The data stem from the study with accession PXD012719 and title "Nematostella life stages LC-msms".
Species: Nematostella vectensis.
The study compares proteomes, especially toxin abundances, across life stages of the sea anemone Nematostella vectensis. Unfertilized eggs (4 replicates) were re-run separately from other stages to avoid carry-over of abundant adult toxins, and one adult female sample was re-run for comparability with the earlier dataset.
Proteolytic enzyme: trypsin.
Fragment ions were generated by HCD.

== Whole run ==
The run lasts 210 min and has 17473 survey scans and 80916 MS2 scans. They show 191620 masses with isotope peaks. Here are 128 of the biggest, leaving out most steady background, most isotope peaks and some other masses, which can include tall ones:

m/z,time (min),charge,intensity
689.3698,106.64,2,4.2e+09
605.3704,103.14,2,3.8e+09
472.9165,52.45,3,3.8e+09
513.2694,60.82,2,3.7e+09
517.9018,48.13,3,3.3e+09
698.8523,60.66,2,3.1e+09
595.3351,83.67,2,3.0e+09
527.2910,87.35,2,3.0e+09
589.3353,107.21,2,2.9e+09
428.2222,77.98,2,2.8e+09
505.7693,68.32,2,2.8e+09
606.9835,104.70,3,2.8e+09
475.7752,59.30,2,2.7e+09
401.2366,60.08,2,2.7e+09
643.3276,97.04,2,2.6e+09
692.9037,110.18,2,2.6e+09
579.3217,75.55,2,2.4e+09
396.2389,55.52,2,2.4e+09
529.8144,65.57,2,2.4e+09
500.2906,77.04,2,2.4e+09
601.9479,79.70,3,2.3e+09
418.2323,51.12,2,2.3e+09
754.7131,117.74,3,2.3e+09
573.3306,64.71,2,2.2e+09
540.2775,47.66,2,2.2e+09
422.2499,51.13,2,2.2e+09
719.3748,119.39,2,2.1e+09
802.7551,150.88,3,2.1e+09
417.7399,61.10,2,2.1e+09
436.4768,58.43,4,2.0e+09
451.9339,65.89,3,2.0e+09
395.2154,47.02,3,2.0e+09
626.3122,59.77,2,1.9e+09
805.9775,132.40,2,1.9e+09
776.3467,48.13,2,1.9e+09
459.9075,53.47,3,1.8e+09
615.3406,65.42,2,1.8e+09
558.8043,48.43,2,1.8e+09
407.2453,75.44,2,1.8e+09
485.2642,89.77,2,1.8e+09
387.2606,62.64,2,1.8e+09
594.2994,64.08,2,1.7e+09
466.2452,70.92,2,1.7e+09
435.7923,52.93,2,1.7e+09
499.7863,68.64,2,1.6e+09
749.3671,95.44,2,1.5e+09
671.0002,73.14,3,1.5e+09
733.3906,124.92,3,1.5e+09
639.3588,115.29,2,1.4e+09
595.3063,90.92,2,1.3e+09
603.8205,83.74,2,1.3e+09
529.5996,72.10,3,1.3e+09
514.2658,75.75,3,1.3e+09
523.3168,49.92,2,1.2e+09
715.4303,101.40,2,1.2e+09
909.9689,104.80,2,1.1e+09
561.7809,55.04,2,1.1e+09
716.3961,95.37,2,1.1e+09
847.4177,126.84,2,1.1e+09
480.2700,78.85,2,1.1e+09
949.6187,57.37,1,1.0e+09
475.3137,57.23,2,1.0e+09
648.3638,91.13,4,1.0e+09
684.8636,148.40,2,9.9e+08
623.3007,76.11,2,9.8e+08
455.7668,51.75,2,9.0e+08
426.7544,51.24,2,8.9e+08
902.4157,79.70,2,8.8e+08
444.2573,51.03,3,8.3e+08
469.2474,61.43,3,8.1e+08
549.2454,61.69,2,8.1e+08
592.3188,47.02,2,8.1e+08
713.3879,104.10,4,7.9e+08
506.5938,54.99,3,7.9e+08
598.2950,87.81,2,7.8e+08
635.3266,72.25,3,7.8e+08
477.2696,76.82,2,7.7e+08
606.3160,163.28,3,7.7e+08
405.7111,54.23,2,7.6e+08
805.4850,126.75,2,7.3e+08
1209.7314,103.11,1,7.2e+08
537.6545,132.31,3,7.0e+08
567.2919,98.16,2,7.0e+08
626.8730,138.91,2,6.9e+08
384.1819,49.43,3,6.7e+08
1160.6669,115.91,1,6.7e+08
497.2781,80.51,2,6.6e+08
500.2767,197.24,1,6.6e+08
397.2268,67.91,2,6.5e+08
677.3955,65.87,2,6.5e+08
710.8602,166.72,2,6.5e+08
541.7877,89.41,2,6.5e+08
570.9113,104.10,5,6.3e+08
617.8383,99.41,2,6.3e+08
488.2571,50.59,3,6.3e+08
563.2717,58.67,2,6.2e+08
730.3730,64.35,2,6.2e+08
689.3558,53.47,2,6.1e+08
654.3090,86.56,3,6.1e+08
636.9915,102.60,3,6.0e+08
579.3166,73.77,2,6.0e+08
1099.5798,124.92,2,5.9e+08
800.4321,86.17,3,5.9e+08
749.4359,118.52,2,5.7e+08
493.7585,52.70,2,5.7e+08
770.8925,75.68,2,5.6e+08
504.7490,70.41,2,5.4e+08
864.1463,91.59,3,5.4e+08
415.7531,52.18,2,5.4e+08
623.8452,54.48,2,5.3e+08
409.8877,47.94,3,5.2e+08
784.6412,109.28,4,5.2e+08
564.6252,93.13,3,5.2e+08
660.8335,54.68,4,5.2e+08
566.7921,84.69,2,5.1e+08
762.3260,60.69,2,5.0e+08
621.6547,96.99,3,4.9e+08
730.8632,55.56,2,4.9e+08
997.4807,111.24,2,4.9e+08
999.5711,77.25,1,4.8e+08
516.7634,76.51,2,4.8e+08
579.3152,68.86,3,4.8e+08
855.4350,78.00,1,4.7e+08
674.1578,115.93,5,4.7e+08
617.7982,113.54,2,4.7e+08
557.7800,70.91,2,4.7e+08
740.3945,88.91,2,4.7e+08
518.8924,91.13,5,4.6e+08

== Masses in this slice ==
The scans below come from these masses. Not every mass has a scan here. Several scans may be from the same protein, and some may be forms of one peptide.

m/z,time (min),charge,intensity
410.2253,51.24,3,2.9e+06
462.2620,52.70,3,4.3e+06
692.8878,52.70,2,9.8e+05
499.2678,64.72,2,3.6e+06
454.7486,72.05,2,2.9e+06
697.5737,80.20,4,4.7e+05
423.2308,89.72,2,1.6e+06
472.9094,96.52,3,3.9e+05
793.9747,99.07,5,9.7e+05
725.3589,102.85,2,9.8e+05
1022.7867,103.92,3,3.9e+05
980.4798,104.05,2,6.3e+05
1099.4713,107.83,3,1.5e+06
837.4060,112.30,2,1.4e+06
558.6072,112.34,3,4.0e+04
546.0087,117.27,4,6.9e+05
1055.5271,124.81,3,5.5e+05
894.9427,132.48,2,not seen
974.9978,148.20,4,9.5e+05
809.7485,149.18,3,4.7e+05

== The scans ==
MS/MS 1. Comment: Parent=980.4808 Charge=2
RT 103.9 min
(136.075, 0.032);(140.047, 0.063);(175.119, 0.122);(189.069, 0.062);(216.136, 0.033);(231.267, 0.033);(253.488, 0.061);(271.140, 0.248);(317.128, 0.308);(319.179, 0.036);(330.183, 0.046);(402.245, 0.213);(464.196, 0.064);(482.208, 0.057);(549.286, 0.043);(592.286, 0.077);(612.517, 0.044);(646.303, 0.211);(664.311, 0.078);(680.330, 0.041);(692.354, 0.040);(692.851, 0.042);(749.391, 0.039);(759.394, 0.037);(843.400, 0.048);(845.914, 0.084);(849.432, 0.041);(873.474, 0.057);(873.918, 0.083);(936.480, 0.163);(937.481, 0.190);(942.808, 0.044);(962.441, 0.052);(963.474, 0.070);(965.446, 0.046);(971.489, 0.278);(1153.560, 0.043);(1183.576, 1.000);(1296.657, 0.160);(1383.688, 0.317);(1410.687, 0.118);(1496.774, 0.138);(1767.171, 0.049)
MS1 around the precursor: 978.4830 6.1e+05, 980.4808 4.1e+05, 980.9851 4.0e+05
Possible sequences:
1. GMQFLSIPDKYYDNLR	firm
From: HNF-HNF class homeobox protein (Q0ZRG4)
Fragment matches: Y immonium = 136.075 | y1 = 175.119 | b2 = 189.069 | b3 = 317.128 | y3 = 402.245 | b4 = 464.196 | y9²⁺ = 592.286 | b6-H2O = 646.303 | b6 = 664.311 | y5 = 680.330 | y11²⁺ = 692.354 | y11²⁺ isotope = 692.851 | y6 = 843.400 | y7 = 971.489 | y9 = 1183.576 | y10 = 1296.657 | y11 = 1383.688 | y12 = 1496.774

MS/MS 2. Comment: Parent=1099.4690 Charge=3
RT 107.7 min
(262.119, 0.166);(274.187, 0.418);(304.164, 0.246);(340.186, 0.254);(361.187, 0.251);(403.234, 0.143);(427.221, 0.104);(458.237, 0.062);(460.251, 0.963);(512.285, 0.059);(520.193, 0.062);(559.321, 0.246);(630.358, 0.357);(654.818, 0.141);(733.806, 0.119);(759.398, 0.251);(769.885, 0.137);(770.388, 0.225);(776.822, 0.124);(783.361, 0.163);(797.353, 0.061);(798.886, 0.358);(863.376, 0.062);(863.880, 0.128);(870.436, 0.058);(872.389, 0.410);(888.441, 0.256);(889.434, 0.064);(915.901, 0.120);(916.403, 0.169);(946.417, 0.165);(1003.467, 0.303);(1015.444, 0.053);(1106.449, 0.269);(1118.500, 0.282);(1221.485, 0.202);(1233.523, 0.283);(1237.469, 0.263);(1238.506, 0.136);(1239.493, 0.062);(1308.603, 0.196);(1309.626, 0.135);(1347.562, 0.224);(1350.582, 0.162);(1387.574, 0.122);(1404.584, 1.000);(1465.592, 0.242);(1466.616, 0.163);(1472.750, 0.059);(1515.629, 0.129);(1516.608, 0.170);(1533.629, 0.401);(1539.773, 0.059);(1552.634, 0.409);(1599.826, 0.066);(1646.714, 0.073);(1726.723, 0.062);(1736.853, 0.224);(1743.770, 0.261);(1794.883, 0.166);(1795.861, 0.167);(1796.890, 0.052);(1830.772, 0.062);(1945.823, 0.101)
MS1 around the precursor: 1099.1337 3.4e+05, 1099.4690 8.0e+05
Possible sequences:
1. FPHQC[Carbamidomethyl]IYC[Carbamidomethyl]MLDSPLEGNDDDEEAVGEVR isolated at M+1	firm
From: Methylosome subunit pICln (NEMVEDRAFT_v1g240068, A7RR20)
Fragment matches: y2 = 274.187 | internal PLE = 340.186 | y3 = 403.234 | internal SPLE = 427.221 | y4 = 460.251 | internal C[Carbamidomethyl]MLD = 520.193 | y5 = 559.321 | y6 = 630.358 | y7 = 759.398 | b12²⁺ = 776.822 | b6 = 783.361 | y16-H2O²⁺ = 863.376 | y16-NH3²⁺ = 863.880 | y8-H2O = 870.436 | y16²⁺ = 872.389 | y8 = 888.441 | y17²⁺ = 915.901 | y17²⁺ isotope = 916.403 | b7 = 946.417 | y9 = 1003.467 | b8 = 1106.449 | y10 = 1118.500 | y11 = 1233.523 | y12 = 1347.562 | b10 = 1350.582 | y13-NH3 = 1387.574 | y13 = 1404.584 | b11 = 1465.592 | y14-H2O = 1515.629 | y14-NH3 = 1516.608 | y14 = 1533.629 | b12 = 1552.634 | y15 = 1646.714 | y16-NH3 = 1726.723 | y16 = 1743.770 | y18 = 1945.823

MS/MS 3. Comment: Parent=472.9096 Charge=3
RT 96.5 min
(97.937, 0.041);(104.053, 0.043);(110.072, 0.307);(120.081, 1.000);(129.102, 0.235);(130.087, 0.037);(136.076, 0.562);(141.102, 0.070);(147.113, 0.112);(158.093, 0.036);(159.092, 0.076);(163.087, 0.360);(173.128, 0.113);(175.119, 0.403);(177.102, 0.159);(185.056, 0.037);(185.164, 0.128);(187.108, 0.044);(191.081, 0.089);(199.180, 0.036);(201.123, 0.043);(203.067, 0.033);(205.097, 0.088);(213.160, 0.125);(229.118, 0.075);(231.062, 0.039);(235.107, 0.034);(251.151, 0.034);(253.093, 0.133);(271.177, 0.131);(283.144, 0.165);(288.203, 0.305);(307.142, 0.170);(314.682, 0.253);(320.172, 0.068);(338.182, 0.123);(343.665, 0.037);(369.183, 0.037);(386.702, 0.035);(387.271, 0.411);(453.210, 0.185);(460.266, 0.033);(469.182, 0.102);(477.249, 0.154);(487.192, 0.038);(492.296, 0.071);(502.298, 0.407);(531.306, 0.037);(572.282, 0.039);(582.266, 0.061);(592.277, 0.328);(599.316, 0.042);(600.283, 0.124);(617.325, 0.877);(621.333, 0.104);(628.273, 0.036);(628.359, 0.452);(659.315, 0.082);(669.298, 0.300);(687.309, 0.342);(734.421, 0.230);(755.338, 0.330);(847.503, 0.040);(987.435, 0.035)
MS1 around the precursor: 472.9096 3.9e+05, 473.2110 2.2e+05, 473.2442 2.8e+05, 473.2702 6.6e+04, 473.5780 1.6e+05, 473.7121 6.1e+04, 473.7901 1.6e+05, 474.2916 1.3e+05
Possible sequences:
1. SLHDFSIDDVLR	firm
From: Insulin-degrading enzyme (NEMVEDRAFT_v1g230057, A7SEX7)
Fragment matches: H immonium = 110.072 | F immonium = 120.081 | y1-NH3 = 158.093 | a2 = 173.128 | y1 = 175.119 | internal VL-CO = 185.164 | b2 = 201.123 | internal DD-CO = 203.067 | internal VL = 213.160 | internal ID = 229.118 | internal DD = 231.062 | internal FS = 235.107 | internal LH = 251.151 | internal HD = 253.093 | y2-NH3 = 271.177 | y2 = 288.203 | b3-H2O = 320.172 | b3 = 338.182 | y3 = 387.271 | b4 = 453.210 | internal HDFS = 487.192 | y4 = 502.298 | a5 = 572.282 | b5-H2O = 582.266 | y5-H2O = 599.316 | b5 = 600.283 | y5 = 617.325 | a6 = 659.315 | b6-H2O = 669.298 | b6 = 687.309

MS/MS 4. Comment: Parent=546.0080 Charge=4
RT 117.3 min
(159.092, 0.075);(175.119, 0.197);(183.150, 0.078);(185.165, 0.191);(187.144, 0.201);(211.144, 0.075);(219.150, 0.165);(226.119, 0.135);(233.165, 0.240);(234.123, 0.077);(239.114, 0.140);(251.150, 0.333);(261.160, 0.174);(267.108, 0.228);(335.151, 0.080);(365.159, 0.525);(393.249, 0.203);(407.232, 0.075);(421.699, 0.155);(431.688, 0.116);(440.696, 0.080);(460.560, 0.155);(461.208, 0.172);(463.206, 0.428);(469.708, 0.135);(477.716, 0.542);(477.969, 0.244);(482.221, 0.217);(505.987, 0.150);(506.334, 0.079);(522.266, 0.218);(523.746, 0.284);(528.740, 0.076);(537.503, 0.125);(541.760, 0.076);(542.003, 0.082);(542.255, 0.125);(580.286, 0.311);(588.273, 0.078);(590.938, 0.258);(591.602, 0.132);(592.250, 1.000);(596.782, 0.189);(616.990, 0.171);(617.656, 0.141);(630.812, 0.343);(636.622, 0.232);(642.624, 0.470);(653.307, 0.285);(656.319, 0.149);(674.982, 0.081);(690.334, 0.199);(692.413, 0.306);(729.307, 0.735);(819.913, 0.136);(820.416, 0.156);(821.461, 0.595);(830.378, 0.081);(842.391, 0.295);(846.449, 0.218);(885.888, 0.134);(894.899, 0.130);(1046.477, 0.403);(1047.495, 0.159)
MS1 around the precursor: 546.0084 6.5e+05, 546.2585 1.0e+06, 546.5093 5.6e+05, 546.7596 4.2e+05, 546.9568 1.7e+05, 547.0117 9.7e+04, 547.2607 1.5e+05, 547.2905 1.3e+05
Possible sequences:
1. [Carbamyl]-VLHEMMHTLGFLHEQC[Carbamidomethyl]R	good
From: Metalloendopeptidase (NEMVEDRAFT_v1g81511, A7RH19)
Fragment matches: y1 = 175.119 | internal FL-CO = 233.165 | internal HT = 239.114 | internal LH = 251.150 | internal FL = 261.160 | internal HE = 267.108 | y2 = 335.151 | y5²⁺ = 365.159 | y6²⁺ = 421.699 | b7²⁺ = 461.208 | y3 = 463.206 | y15⁴⁺ = 482.221 | b4 = 522.266 | y8²⁺ = 523.746 | y9²⁺ = 580.286 | y4 = 592.250 | b10²⁺ = 596.782 | y10²⁺ = 630.812 | y15³⁺ = 642.624 | b5 = 653.307 | y11-H2O²⁺ = 690.334 | y5 = 729.307 | y13²⁺ = 830.378 | y6 = 842.391 | y14-H2O²⁺ = 885.888 | y14²⁺ = 894.899 | y8 = 1046.477

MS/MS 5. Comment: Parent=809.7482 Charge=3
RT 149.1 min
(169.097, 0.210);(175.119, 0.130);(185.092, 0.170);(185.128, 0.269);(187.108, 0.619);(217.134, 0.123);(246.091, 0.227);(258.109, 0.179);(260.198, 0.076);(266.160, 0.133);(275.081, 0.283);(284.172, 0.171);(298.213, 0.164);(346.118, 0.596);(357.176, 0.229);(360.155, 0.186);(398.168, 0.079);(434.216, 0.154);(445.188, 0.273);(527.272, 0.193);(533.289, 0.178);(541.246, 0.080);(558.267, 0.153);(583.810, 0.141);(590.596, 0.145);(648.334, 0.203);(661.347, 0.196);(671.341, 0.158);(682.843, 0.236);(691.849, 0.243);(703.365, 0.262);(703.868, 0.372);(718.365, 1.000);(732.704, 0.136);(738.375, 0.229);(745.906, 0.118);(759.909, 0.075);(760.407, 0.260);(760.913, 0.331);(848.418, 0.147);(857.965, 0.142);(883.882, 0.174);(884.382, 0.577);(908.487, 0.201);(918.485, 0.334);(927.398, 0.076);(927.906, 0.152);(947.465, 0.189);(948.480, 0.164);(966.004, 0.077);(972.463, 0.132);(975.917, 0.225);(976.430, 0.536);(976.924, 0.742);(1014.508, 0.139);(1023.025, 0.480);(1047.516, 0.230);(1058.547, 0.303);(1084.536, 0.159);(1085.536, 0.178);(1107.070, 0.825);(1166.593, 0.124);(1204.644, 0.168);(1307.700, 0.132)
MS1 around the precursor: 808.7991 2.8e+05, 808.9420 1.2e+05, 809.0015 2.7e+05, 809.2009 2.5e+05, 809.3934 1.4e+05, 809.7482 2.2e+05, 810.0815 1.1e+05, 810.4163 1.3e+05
Possible sequences:
1. DVPANDTGLRDLLESIGQVMQR	firm
From: trimethyllysine dioxygenase (NEMVEDRAFT_v1g208460, A7S8L4)
Fragment matches: y1 = 175.119 | a2 = 187.108 | internal PAND = 398.168 | y3 = 434.216 | y4 = 533.289 | y5 = 661.347 | y6 = 718.365 | y15²⁺ = 857.965 | y16²⁺ = 908.487 | y8 = 918.485 | y17²⁺ = 966.004 | y18-NH3²⁺ = 1014.508 | y18²⁺ = 1023.025 | y9 = 1047.516 | y19²⁺ = 1058.547 | y20²⁺ = 1107.070

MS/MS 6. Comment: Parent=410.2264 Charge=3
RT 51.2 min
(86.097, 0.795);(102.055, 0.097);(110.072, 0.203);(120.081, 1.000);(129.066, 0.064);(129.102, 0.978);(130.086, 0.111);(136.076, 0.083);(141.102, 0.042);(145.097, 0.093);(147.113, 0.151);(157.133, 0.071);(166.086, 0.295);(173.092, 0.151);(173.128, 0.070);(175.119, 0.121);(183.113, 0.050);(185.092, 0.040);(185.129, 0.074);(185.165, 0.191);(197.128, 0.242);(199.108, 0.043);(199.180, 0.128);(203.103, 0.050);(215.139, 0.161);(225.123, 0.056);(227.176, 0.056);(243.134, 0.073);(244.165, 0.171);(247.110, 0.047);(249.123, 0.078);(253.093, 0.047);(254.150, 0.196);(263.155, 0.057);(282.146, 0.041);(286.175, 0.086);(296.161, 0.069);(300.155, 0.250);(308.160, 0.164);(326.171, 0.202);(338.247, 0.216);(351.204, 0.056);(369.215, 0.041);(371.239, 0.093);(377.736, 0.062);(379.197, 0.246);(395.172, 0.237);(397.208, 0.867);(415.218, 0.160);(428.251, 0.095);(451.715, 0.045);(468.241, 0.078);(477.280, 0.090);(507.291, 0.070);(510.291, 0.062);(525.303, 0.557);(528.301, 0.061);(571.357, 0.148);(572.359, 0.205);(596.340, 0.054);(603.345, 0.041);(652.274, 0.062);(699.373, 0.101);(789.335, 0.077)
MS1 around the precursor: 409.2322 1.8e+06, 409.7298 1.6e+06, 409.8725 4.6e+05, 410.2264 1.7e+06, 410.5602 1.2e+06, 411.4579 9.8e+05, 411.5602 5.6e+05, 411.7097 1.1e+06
Possible sequences:
1. VLLIHDSSTDK isolated at M+1	fair
From: Insulin-degrading enzyme (NEMVEDRAFT_v1g230057, A7SEX7), if the peptide is right
Fragment matches: L/I immonium = 86.097 | H immonium = 110.072 | y1-H2O = 129.102 | y1-NH3 = 130.086 | y1 = 147.113 | y3-H2O²⁺ = 173.092 | a2 = 185.165 | y7²⁺ = 395.172 | y8²⁺ = 451.715 | y6 = 652.274 | y7 = 789.335

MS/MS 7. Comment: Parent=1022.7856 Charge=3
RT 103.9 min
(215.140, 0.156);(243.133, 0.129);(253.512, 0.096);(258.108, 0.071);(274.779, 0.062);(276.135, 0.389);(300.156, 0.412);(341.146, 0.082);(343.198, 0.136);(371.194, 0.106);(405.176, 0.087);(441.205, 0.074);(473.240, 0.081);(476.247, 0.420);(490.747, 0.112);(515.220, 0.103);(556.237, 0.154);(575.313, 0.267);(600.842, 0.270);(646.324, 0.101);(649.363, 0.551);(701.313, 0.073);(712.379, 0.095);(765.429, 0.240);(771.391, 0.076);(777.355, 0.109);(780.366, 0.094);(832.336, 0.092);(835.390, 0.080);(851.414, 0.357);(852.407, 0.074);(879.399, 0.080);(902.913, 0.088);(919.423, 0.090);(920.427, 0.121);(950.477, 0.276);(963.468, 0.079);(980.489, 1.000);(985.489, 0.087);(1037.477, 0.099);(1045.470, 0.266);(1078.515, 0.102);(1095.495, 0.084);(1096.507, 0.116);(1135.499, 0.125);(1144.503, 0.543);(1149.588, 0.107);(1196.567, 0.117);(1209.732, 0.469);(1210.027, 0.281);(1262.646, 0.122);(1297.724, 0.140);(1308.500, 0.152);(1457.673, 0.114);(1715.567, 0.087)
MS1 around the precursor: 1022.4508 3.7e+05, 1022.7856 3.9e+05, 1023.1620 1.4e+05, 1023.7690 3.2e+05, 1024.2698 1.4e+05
Possible sequences:
1. LEGAFQMPSQQDFEEMTDPNGHVGNGTK isolated at M+2	good
From: Methylosome subunit pICln (NEMVEDRAFT_v1g240068, A7RR20)
Fragment matches: a2 = 215.140 | b2 = 243.133 | internal EGA = 258.108 | internal FQ = 276.135 | b3 = 300.156 | a4 = 343.198 | b4 = 371.194 | internal EGAF = 405.176 | y5 = 476.247 | y10²⁺ = 490.747 | internal PSQQD = 556.237 | y6 = 575.313 | b6 = 646.324 | y7 = 712.379 | b7 = 777.355 | y10-NH3 = 963.468 | y10 = 980.489 | y21-H2O²⁺ = 1135.499 | y21²⁺ = 1144.503 | y12 = 1196.567 | y22²⁺ = 1210.027

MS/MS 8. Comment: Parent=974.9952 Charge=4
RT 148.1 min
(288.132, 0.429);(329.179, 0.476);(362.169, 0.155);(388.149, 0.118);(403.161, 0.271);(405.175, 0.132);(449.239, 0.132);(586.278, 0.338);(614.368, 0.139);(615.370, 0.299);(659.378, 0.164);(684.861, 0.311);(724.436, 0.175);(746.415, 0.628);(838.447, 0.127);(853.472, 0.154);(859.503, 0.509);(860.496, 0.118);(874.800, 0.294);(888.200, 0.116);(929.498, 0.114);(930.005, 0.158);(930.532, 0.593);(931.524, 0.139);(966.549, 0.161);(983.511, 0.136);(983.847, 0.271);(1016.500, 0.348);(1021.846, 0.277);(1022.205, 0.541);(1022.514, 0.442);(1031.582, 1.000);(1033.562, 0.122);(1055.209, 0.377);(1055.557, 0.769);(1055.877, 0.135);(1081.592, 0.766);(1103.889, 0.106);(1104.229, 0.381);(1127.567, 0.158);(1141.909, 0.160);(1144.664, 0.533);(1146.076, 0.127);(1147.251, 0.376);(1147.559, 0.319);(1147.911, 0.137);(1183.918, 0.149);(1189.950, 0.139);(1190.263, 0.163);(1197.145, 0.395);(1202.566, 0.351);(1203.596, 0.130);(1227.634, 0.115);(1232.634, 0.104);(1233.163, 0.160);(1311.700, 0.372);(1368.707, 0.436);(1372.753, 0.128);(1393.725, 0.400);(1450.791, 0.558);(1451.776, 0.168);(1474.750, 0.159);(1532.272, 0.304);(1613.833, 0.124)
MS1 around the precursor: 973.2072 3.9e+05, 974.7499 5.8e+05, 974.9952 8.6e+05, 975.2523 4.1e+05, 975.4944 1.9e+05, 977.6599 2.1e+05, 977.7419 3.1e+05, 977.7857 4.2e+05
Possible sequences:
1. SQIQEFVDYYGTAGVQHIALNTSDIITAISNLKER isolated at M+2	tentative
2. SQIQEFVDYYGTAGVQHIALN[Deamidated]TSDIITAISNLKER isolated at M+1	speculative
3. SQIQEFVDYYGTAGVQ[Deamidated]HIALNTSDIITAISNLKER isolated at M+1	speculative
From: HNF-HNF class homeobox protein (Q0ZRG4)
Fragment matches, assuming the first: b3 = 329.179 | internal FVD = 362.169 | internal QEF = 405.175 | b5 = 586.278 | y5 = 659.378 | y6 = 746.415 | y7 = 859.503 | y25³⁺ = 874.800 | y17²⁺ = 930.005 | y8 = 930.532 | y27³⁺ = 983.511 | y27³⁺ isotope = 983.847 | y28³⁺ = 1021.846 | y9 = 1031.582 | y30³⁺ = 1103.889 | y30³⁺ isotope = 1104.229 | y10 = 1144.664 | y22²⁺ = 1197.145 | y25²⁺ = 1311.700 | y12 = 1372.753 | y27²⁺ = 1474.750 | y28²⁺ = 1532.272

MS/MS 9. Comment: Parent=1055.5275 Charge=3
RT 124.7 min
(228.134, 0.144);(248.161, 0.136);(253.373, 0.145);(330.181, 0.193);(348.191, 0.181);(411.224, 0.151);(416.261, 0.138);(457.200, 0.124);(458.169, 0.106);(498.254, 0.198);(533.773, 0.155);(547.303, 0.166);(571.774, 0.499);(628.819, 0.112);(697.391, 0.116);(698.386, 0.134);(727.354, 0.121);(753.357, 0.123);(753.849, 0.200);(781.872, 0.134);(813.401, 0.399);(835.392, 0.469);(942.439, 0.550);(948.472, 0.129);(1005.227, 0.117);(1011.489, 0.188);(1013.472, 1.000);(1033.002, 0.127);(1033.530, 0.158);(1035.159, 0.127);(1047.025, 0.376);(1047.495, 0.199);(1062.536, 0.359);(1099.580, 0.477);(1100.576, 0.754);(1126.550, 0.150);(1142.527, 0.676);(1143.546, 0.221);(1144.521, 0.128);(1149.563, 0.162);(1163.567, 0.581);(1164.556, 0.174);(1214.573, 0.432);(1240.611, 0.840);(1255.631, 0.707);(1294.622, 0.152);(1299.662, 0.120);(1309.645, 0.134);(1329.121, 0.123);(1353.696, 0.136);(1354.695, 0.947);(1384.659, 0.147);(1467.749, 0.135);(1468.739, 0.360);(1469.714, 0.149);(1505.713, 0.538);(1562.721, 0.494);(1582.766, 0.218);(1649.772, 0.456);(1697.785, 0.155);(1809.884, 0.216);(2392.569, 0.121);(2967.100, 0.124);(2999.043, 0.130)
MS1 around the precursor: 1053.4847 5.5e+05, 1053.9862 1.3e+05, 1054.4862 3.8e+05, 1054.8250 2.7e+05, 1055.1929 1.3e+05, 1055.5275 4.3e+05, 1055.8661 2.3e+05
Possible sequences:
1. ILHSNQFGNMLVLNNDINLAESDLSYTK isolated at M+1	fair
2. ILHSNQFGNMLVLN[Deamidated]NDINLAESDLSYTK	speculative
From: PABS domain-containing protein (NEMVEDRAFT_v1g234527, A7RV37)
Fragment matches, assuming the first: internal LN = 228.134 | y2 = 248.161 | y3 = 411.224 | internal LNND = 457.200 | y4 = 498.254 | b5-H2O = 547.303 | b10²⁺ = 571.774 | y7 = 813.401 | y8 = 942.439 | b9 = 1011.489 | y9 = 1013.472 | y10 = 1126.550 | b10 = 1142.527 | y11 = 1240.611 | b11 = 1255.631 | y12 = 1353.696 | b12 = 1354.695 | b13 = 1467.749 | y13 = 1468.739 | y14 = 1582.766 | y16 = 1809.884

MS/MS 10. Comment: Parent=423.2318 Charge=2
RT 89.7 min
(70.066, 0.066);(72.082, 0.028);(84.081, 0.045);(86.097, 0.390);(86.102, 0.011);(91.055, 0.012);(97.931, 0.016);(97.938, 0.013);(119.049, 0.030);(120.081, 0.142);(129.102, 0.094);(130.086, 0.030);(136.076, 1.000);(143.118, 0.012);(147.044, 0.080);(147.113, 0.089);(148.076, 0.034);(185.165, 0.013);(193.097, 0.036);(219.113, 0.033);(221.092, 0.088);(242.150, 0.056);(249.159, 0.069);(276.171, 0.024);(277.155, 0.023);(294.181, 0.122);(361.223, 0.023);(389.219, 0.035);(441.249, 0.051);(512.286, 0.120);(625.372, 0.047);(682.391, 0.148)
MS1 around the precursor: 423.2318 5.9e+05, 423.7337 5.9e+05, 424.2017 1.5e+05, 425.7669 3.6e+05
Possible sequences:
1. YGIAFFK	firm
From: trimethyllysine dioxygenase (NEMVEDRAFT_v1g208460, A7S8L4)
Fragment matches: K-NH3 immonium = 84.081 | L/I immonium = 86.097 | F immonium = 120.081 | y1-H2O = 129.102 | y1-NH3 = 130.086 | Y immonium = 136.076 | y1 = 147.113 | a2 = 193.097 | internal AF = 219.113 | b2 = 221.092 | internal GIA = 242.150 | y2-H2O = 276.171 | y2-NH3 = 277.155 | y2 = 294.181 | internal GIAF = 389.219 | y3 = 441.249 | y4 = 512.286 | y5 = 625.372 | y6 = 682.391

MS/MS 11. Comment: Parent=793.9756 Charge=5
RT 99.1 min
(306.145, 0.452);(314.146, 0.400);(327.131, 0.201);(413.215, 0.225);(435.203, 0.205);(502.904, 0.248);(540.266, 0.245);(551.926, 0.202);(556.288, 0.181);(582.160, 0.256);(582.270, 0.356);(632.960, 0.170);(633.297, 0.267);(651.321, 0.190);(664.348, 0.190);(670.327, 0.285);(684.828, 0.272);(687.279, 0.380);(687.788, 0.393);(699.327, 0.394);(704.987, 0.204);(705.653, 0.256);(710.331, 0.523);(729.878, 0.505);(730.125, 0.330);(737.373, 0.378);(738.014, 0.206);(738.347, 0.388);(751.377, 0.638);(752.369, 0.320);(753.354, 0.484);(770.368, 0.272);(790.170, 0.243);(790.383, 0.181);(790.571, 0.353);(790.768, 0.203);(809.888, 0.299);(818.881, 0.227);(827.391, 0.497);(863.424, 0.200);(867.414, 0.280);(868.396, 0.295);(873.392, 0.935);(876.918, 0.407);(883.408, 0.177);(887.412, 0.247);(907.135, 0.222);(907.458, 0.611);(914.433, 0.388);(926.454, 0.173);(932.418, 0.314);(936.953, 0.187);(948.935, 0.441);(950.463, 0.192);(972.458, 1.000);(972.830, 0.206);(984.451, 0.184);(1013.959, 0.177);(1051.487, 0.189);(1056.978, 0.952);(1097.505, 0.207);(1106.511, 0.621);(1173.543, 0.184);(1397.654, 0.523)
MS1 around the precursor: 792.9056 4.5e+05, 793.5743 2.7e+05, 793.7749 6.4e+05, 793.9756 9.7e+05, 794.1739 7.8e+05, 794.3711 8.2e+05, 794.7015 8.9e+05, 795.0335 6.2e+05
Possible sequences:
1. TGFIHNFDKYSTQNVVSEYDLHSVMHYSNNAFAK isolated at M+2	firm
From: Metalloendopeptidase (NEMVEDRAFT_v1g81511, A7RH19)
Fragment matches: b3 = 306.145 | y14³⁺ = 540.266 | b14³⁺ = 551.926 | b5 = 556.288 | y16³⁺ = 632.960 | y16³⁺ isotope = 633.297 | y6 = 664.348 | b6 = 670.327 | y12²⁺ = 684.828 | y18³⁺ = 704.987 | y19³⁺ = 738.014 | y19³⁺ isotope = 738.347 | y7 = 751.377 | y13²⁺ = 753.354 | b13²⁺ = 770.368 | parent-NH3⁵⁺ = 790.170 | y14²⁺ = 809.888 | b14-NH3²⁺ = 818.881 | b14²⁺ = 827.391 | y15²⁺ = 867.414 | b15-NH3²⁺ = 868.396 | b15²⁺ = 876.918 | y8 = 914.433 | b16²⁺ = 926.454 | b8 = 932.418 | y16²⁺ = 948.935 | y9 = 1051.487 | y18²⁺ = 1056.978 | y19-H2O²⁺ = 1097.505 | y19²⁺ = 1106.511 | b20²⁺ = 1173.543

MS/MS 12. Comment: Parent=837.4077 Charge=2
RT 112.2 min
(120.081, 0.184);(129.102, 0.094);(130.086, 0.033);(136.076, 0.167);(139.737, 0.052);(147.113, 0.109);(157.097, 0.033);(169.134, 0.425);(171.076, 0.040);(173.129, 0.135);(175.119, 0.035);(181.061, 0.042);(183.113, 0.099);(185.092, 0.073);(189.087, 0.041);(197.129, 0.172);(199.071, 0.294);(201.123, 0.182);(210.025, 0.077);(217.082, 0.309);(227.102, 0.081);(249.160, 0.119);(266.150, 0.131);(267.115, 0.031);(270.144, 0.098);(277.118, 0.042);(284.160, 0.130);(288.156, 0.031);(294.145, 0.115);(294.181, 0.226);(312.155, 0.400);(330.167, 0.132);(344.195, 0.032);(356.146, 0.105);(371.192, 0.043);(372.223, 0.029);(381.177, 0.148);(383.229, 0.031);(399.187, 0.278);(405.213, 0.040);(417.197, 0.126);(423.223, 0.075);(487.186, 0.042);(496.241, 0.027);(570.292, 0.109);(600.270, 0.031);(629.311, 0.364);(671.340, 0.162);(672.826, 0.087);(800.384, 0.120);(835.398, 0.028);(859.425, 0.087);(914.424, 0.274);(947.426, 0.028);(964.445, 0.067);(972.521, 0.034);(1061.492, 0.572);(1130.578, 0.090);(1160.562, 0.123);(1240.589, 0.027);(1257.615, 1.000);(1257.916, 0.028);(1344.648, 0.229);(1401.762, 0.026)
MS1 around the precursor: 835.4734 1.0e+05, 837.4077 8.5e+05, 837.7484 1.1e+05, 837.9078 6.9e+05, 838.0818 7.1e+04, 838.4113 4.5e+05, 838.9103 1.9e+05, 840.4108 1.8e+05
Possible sequences:
1. ESLSPVFNETFEFK	firm
From: protein kinase C (NEMVEDRAFT_v1g93932, A7RUL8)
Fragment matches: F immonium = 120.081 | y1-H2O = 129.102 | y1-NH3 = 130.086 | y1 = 147.113 | internal SP-CO = 157.097 | internal PV-CO = 169.134 | internal SL-CO = 173.129 | internal SL-H2O = 183.113 | internal SP = 185.092 | a2 = 189.087 | internal PV = 197.129 | b2-H2O = 199.071 | internal SL = 201.123 | b2 = 217.082 | internal SPV-H2O = 266.150 | internal SLS-H2O = 270.144 | internal FE = 277.118 | internal SPV = 284.160 | internal SLS = 288.156 | y2 = 294.181 | b3-H2O = 312.155 | b3 = 330.167 | internal PVF = 344.195 | b4-H2O = 399.187 | y3-H2O = 405.213 | b4 = 417.197 | y3 = 423.223 | b5-H2O = 496.241 | y4 = 570.292 | y10²⁺ = 629.311 | y5 = 671.340 | y11²⁺ = 672.826 | y6 = 800.384 | y7 = 914.424 | y8 = 1061.492 | y9 = 1160.562 | y10-NH3 = 1240.589 | y10 = 1257.615 | y11 = 1344.648

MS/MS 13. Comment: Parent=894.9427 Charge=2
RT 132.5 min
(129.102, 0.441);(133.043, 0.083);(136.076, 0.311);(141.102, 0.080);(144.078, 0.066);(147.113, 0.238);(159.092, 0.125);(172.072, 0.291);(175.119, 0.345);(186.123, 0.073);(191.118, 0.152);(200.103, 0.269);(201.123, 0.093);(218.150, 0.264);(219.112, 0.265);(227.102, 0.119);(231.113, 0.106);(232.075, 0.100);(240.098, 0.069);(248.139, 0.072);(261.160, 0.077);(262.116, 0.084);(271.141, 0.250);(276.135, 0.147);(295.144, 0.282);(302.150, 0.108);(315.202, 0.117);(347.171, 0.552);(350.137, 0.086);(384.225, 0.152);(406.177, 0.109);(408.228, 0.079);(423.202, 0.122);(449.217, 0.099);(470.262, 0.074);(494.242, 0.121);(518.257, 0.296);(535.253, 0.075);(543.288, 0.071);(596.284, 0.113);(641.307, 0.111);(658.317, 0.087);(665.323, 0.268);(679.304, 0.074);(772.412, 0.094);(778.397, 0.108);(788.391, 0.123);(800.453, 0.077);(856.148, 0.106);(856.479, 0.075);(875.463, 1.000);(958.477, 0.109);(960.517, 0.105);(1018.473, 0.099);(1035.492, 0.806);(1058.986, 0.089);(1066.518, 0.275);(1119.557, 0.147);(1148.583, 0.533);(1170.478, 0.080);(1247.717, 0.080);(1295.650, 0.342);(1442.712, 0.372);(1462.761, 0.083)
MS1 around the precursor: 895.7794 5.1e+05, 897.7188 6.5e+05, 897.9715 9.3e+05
Possible sequences:
1. FAQFFLC[Carbamidomethyl]PLFNADAK	firm
From: Insulin-degrading enzyme (NEMVEDRAFT_v1g230057, A7SEX7)
Fragment matches: y1-H2O = 129.102 | C(cam) immonium = 133.043 | y1 = 147.113 | a2 = 191.118 | internal AQ = 200.103 | y2-NH3 = 201.123 | y2 = 218.150 | b2 = 219.112 | internal QF-CO = 248.139 | internal FL = 261.160 | internal FN = 262.116 | internal QF = 276.135 | internal FF = 295.144 | b3 = 347.171 | internal FFL = 408.228 | internal QFF = 423.202 | b4 = 494.242 | y5 = 518.257 | b5 = 641.307 | internal PLFNAD = 658.317 | y6 = 665.323 | y8 = 875.463 | y9-NH3 = 1018.473 | y9 = 1035.492 | y10 = 1148.583 | y11 = 1295.650 | y12 = 1442.712

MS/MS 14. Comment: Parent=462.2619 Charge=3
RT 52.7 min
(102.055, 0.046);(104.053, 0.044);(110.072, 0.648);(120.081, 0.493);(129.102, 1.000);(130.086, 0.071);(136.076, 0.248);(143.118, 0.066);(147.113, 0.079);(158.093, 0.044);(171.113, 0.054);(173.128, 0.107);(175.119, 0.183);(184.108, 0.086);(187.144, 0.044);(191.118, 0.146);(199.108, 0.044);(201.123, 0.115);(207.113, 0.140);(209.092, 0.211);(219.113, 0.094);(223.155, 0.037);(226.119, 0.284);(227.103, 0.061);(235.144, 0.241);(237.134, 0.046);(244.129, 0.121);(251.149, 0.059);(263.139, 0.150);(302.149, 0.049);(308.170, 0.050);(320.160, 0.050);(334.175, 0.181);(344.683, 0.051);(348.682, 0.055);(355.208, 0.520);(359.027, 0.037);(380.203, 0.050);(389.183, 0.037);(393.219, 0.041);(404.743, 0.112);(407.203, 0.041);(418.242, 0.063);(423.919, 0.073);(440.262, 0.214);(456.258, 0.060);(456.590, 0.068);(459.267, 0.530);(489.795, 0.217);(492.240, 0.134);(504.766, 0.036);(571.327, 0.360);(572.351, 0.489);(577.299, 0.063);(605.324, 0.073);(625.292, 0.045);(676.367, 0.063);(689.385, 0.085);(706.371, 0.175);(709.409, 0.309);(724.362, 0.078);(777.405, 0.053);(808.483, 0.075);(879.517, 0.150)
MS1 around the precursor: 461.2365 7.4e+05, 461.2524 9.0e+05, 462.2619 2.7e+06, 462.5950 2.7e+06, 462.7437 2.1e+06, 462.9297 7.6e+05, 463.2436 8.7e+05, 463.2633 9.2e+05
Possible sequences:
1. DKYVAVHLGQVR	firm
From: Metalloendopeptidase (NEMVEDRAFT_v1g81511, A7RH19)
Fragment matches: H immonium = 110.072 | Y immonium = 136.076 | internal VA-CO = 143.118 | y1-NH3 = 158.093 | internal VA = 171.113 | y1 = 175.119 | internal HL-CO = 223.155 | b2-H2O = 226.119 | b2-NH3 = 227.103 | internal YV-CO = 235.144 | internal VH = 237.134 | b2 = 244.129 | internal HL = 251.149 | internal YV = 263.139 | internal AVH = 308.170 | internal YVA = 334.175 | y6²⁺ = 355.208 | b3-H2O = 389.183 | y7²⁺ = 404.743 | y11³⁺ = 423.919 | y8²⁺ = 440.262 | parent-H2O³⁺ = 456.258 | parent-NH3³⁺ = 456.590 | y4 = 459.267 | y9²⁺ = 489.795 | y10²⁺ = 571.327 | y5 = 572.351 | b5 = 577.299 | b6 = 676.367 | y6 = 709.409 | y7 = 808.483 | y8 = 879.517
Probably co-isolated: FATLTSER [z=2] - b2 = 219.113 | b3 = 320.160 | y4 = 492.240 | y5 = 605.324 | y6 = 706.371 | y7 = 777.405

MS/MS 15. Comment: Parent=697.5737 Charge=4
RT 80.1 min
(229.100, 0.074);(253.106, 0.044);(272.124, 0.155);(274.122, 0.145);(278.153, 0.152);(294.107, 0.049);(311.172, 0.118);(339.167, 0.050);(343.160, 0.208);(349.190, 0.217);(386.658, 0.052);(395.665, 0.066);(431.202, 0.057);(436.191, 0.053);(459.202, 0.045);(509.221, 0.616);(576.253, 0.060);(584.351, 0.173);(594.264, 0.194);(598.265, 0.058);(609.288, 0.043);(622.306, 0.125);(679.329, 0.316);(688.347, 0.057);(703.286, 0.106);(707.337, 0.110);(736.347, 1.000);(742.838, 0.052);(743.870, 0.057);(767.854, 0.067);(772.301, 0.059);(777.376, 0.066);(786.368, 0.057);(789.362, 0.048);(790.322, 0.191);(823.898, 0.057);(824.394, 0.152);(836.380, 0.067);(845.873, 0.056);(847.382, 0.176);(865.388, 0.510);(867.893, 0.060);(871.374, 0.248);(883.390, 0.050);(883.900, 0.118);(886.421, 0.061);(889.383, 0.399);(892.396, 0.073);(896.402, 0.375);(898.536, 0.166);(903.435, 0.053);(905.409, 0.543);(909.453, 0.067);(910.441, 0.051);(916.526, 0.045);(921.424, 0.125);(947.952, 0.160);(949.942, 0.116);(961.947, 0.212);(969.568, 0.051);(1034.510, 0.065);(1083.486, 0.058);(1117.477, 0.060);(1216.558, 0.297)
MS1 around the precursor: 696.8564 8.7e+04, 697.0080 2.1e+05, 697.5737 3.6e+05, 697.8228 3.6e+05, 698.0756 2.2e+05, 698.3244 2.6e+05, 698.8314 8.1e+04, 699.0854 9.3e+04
Possible sequences:
1. IC[Carbamidomethyl]YEHSVPMVPHGSGTGLEGGIC[Carbamidomethyl]AMK	firm
From: Probable D-lactate dehydrogenase, mitochondrial (NEMVEDRAFT_v1g173328, A7SQV7)
Fragment matches: internal PM = 229.100 | b2 = 274.122 | y2 = 278.153 | y3 = 349.190 | b6-H2O²⁺ = 386.658 | b6²⁺ = 395.665 | b7-H2O²⁺ = 436.191 | y4 = 509.221 | y5 = 622.306 | y6 = 679.329 | b5 = 703.286 | y7 = 736.347 | b6-H2O = 772.301 | y16-H2O²⁺ = 777.376 | y16²⁺ = 786.368 | b6 = 790.322 | y8-H2O = 847.382 | y8 = 865.388 | b16-H2O²⁺ = 867.893 | b7-H2O = 871.374 | b7 = 889.383 | b17-H2O²⁺ = 896.402 | b17²⁺ = 905.409 | y19²⁺ = 949.942 | b18²⁺ = 961.947 | b21²⁺ = 1083.486 | b9 = 1117.477 | b10 = 1216.558

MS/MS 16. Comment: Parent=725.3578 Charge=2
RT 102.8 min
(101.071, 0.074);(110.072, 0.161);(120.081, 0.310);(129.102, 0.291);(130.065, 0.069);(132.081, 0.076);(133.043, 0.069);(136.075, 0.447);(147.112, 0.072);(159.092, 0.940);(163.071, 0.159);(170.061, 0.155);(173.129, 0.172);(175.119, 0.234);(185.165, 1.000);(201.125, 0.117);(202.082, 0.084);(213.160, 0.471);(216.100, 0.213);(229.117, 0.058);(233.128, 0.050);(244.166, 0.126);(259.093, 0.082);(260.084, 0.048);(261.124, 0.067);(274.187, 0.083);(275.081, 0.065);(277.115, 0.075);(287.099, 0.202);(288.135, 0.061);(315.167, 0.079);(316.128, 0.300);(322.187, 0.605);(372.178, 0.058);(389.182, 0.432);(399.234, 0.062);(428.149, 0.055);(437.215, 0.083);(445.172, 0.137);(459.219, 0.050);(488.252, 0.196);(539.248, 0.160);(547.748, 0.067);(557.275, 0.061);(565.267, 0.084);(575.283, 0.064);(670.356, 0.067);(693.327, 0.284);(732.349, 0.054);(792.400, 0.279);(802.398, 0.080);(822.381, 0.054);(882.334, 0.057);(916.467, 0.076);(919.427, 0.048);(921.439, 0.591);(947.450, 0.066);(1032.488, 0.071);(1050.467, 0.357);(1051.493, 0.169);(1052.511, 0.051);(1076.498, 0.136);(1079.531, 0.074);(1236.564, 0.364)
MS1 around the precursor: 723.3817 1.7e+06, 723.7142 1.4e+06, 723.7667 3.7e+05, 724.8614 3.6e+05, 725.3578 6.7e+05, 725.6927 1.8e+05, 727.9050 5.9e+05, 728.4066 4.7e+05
Possible sequences:
1. LVWEEVQQDFR isolated at M+1	good
From: Peptidase M20 domain-containing protein 2 (NEMVEDRAFT_v1g239366, A7RMG7)
Fragment matches: Q immonium = 101.071 | F immonium = 120.081 | W immonium = 159.092 | y1 = 175.119 | a2 = 185.165 | internal EV-CO = 201.125 | b2 = 213.160 | internal EV = 229.117 | internal EE = 259.093 | internal WE-CO = 288.135 | internal WE = 316.128 | y2 = 322.187 | b3 = 399.234 | y3 = 437.215 | internal WEE = 445.172 | y4 = 565.267 | y5 = 693.327 | y6 = 792.400 | y7 = 921.439 | y8-H2O = 1032.488 | y8 = 1050.467 | y9 = 1236.564

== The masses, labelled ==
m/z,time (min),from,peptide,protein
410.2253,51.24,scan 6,VLLIHDSSTDK isolated at M+1 (uncertain),"Insulin-degrading enzyme (A7SEX7), if the peptide is right"
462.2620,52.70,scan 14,DKYVAVHLGQVR,Metalloendopeptidase (A7RH19)
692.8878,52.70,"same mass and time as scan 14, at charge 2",DKYVAVHLGQVR,Metalloendopeptidase (A7RH19)
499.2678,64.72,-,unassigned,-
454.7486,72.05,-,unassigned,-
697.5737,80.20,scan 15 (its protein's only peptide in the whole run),IC[Carbamidomethyl]YEHSVPMVPHGSGTGLEGGIC[Carbamidomethyl]AMK,"Probable D-lactate dehydrogenase, mitochondrial (A7SQV7) (rests on one peptide)"
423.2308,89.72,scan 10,YGIAFFK,trimethyllysine dioxygenase (A7S8L4)
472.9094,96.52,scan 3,SLHDFSIDDVLR,Insulin-degrading enzyme (A7SEX7)
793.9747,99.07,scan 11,TGFIHNFDKYSTQNVVSEYDLHSVMHYSNNAFAK isolated at M+2,Metalloendopeptidase (A7RH19)
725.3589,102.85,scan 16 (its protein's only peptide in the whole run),LVWEEVQQDFR isolated at M+1,Peptidase M20 domain-containing protein 2 (A7RMG7) (rests on one peptide)
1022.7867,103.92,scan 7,LEGAFQMPSQQDFEEMTDPNGHVGNGTK isolated at M+2,Methylosome subunit pICln (A7RR20)
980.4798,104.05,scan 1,GMQFLSIPDKYYDNLR,HNF-HNF class homeobox protein (Q0ZRG4)
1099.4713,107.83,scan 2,FPHQC[Carbamidomethyl]IYC[Carbamidomethyl]MLDSPLEGNDDDEEAVGEVR isolated at M+1,Methylosome subunit pICln (A7RR20)
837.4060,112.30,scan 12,ESLSPVFNETFEFK,protein kinase C (A7RUL8)
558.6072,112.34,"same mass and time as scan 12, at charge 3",ESLSPVFNETFEFK,protein kinase C (A7RUL8)
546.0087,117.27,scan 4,[Carbamyl]-VLHEMMHTLGFLHEQC[Carbamidomethyl]R,Metalloendopeptidase (A7RH19)
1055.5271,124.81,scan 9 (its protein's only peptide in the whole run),ILHSNQFGNMLVLNNDINLAESDLSYTK isolated at M+1 (uncertain),PABS domain-containing protein (A7RV37) (rests on one peptide)
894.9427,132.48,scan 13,FAQFFLC[Carbamidomethyl]PLFNADAK,Insulin-degrading enzyme (A7SEX7)
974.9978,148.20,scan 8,SQIQEFVDYYGTAGVQHIALNTSDIITAISNLKER isolated at M+2 (uncertain),HNF-HNF class homeobox protein (Q0ZRG4)
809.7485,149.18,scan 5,DVPANDTGLRDLLESIGQVMQR,trimethyllysine dioxygenase (A7S8L4)

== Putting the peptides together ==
- Scans 1 and 8: 2 peptides of HNF-HNF class homeobox protein (Q0ZRG4). These scans cover residues 742-792 of its 873 residues.
- Scans 2 and 7: 2 peptides of Methylosome subunit pICln (NEMVEDRAFT_v1g240068, A7RR20). These scans cover residues 71-98 and 154-181 of its 199 residues.
- Scans 3 and 13: 2 peptides of Insulin-degrading enzyme (NEMVEDRAFT_v1g230057, A7SEX7). These scans cover residues 122-136 and 397-408 of its 947 residues. Scan 6 may belong here too.
- Scans 4, 11 and 14: 3 peptides of Metalloendopeptidase (NEMVEDRAFT_v1g81511, A7RH19). These scans cover residues 67-83 and 87-132 of its 169 residues.
- Scans 5 and 10: 2 peptides of trimethyllysine dioxygenase (NEMVEDRAFT_v1g208460, A7S8L4). These scans cover residues 158-186 of its 437 residues.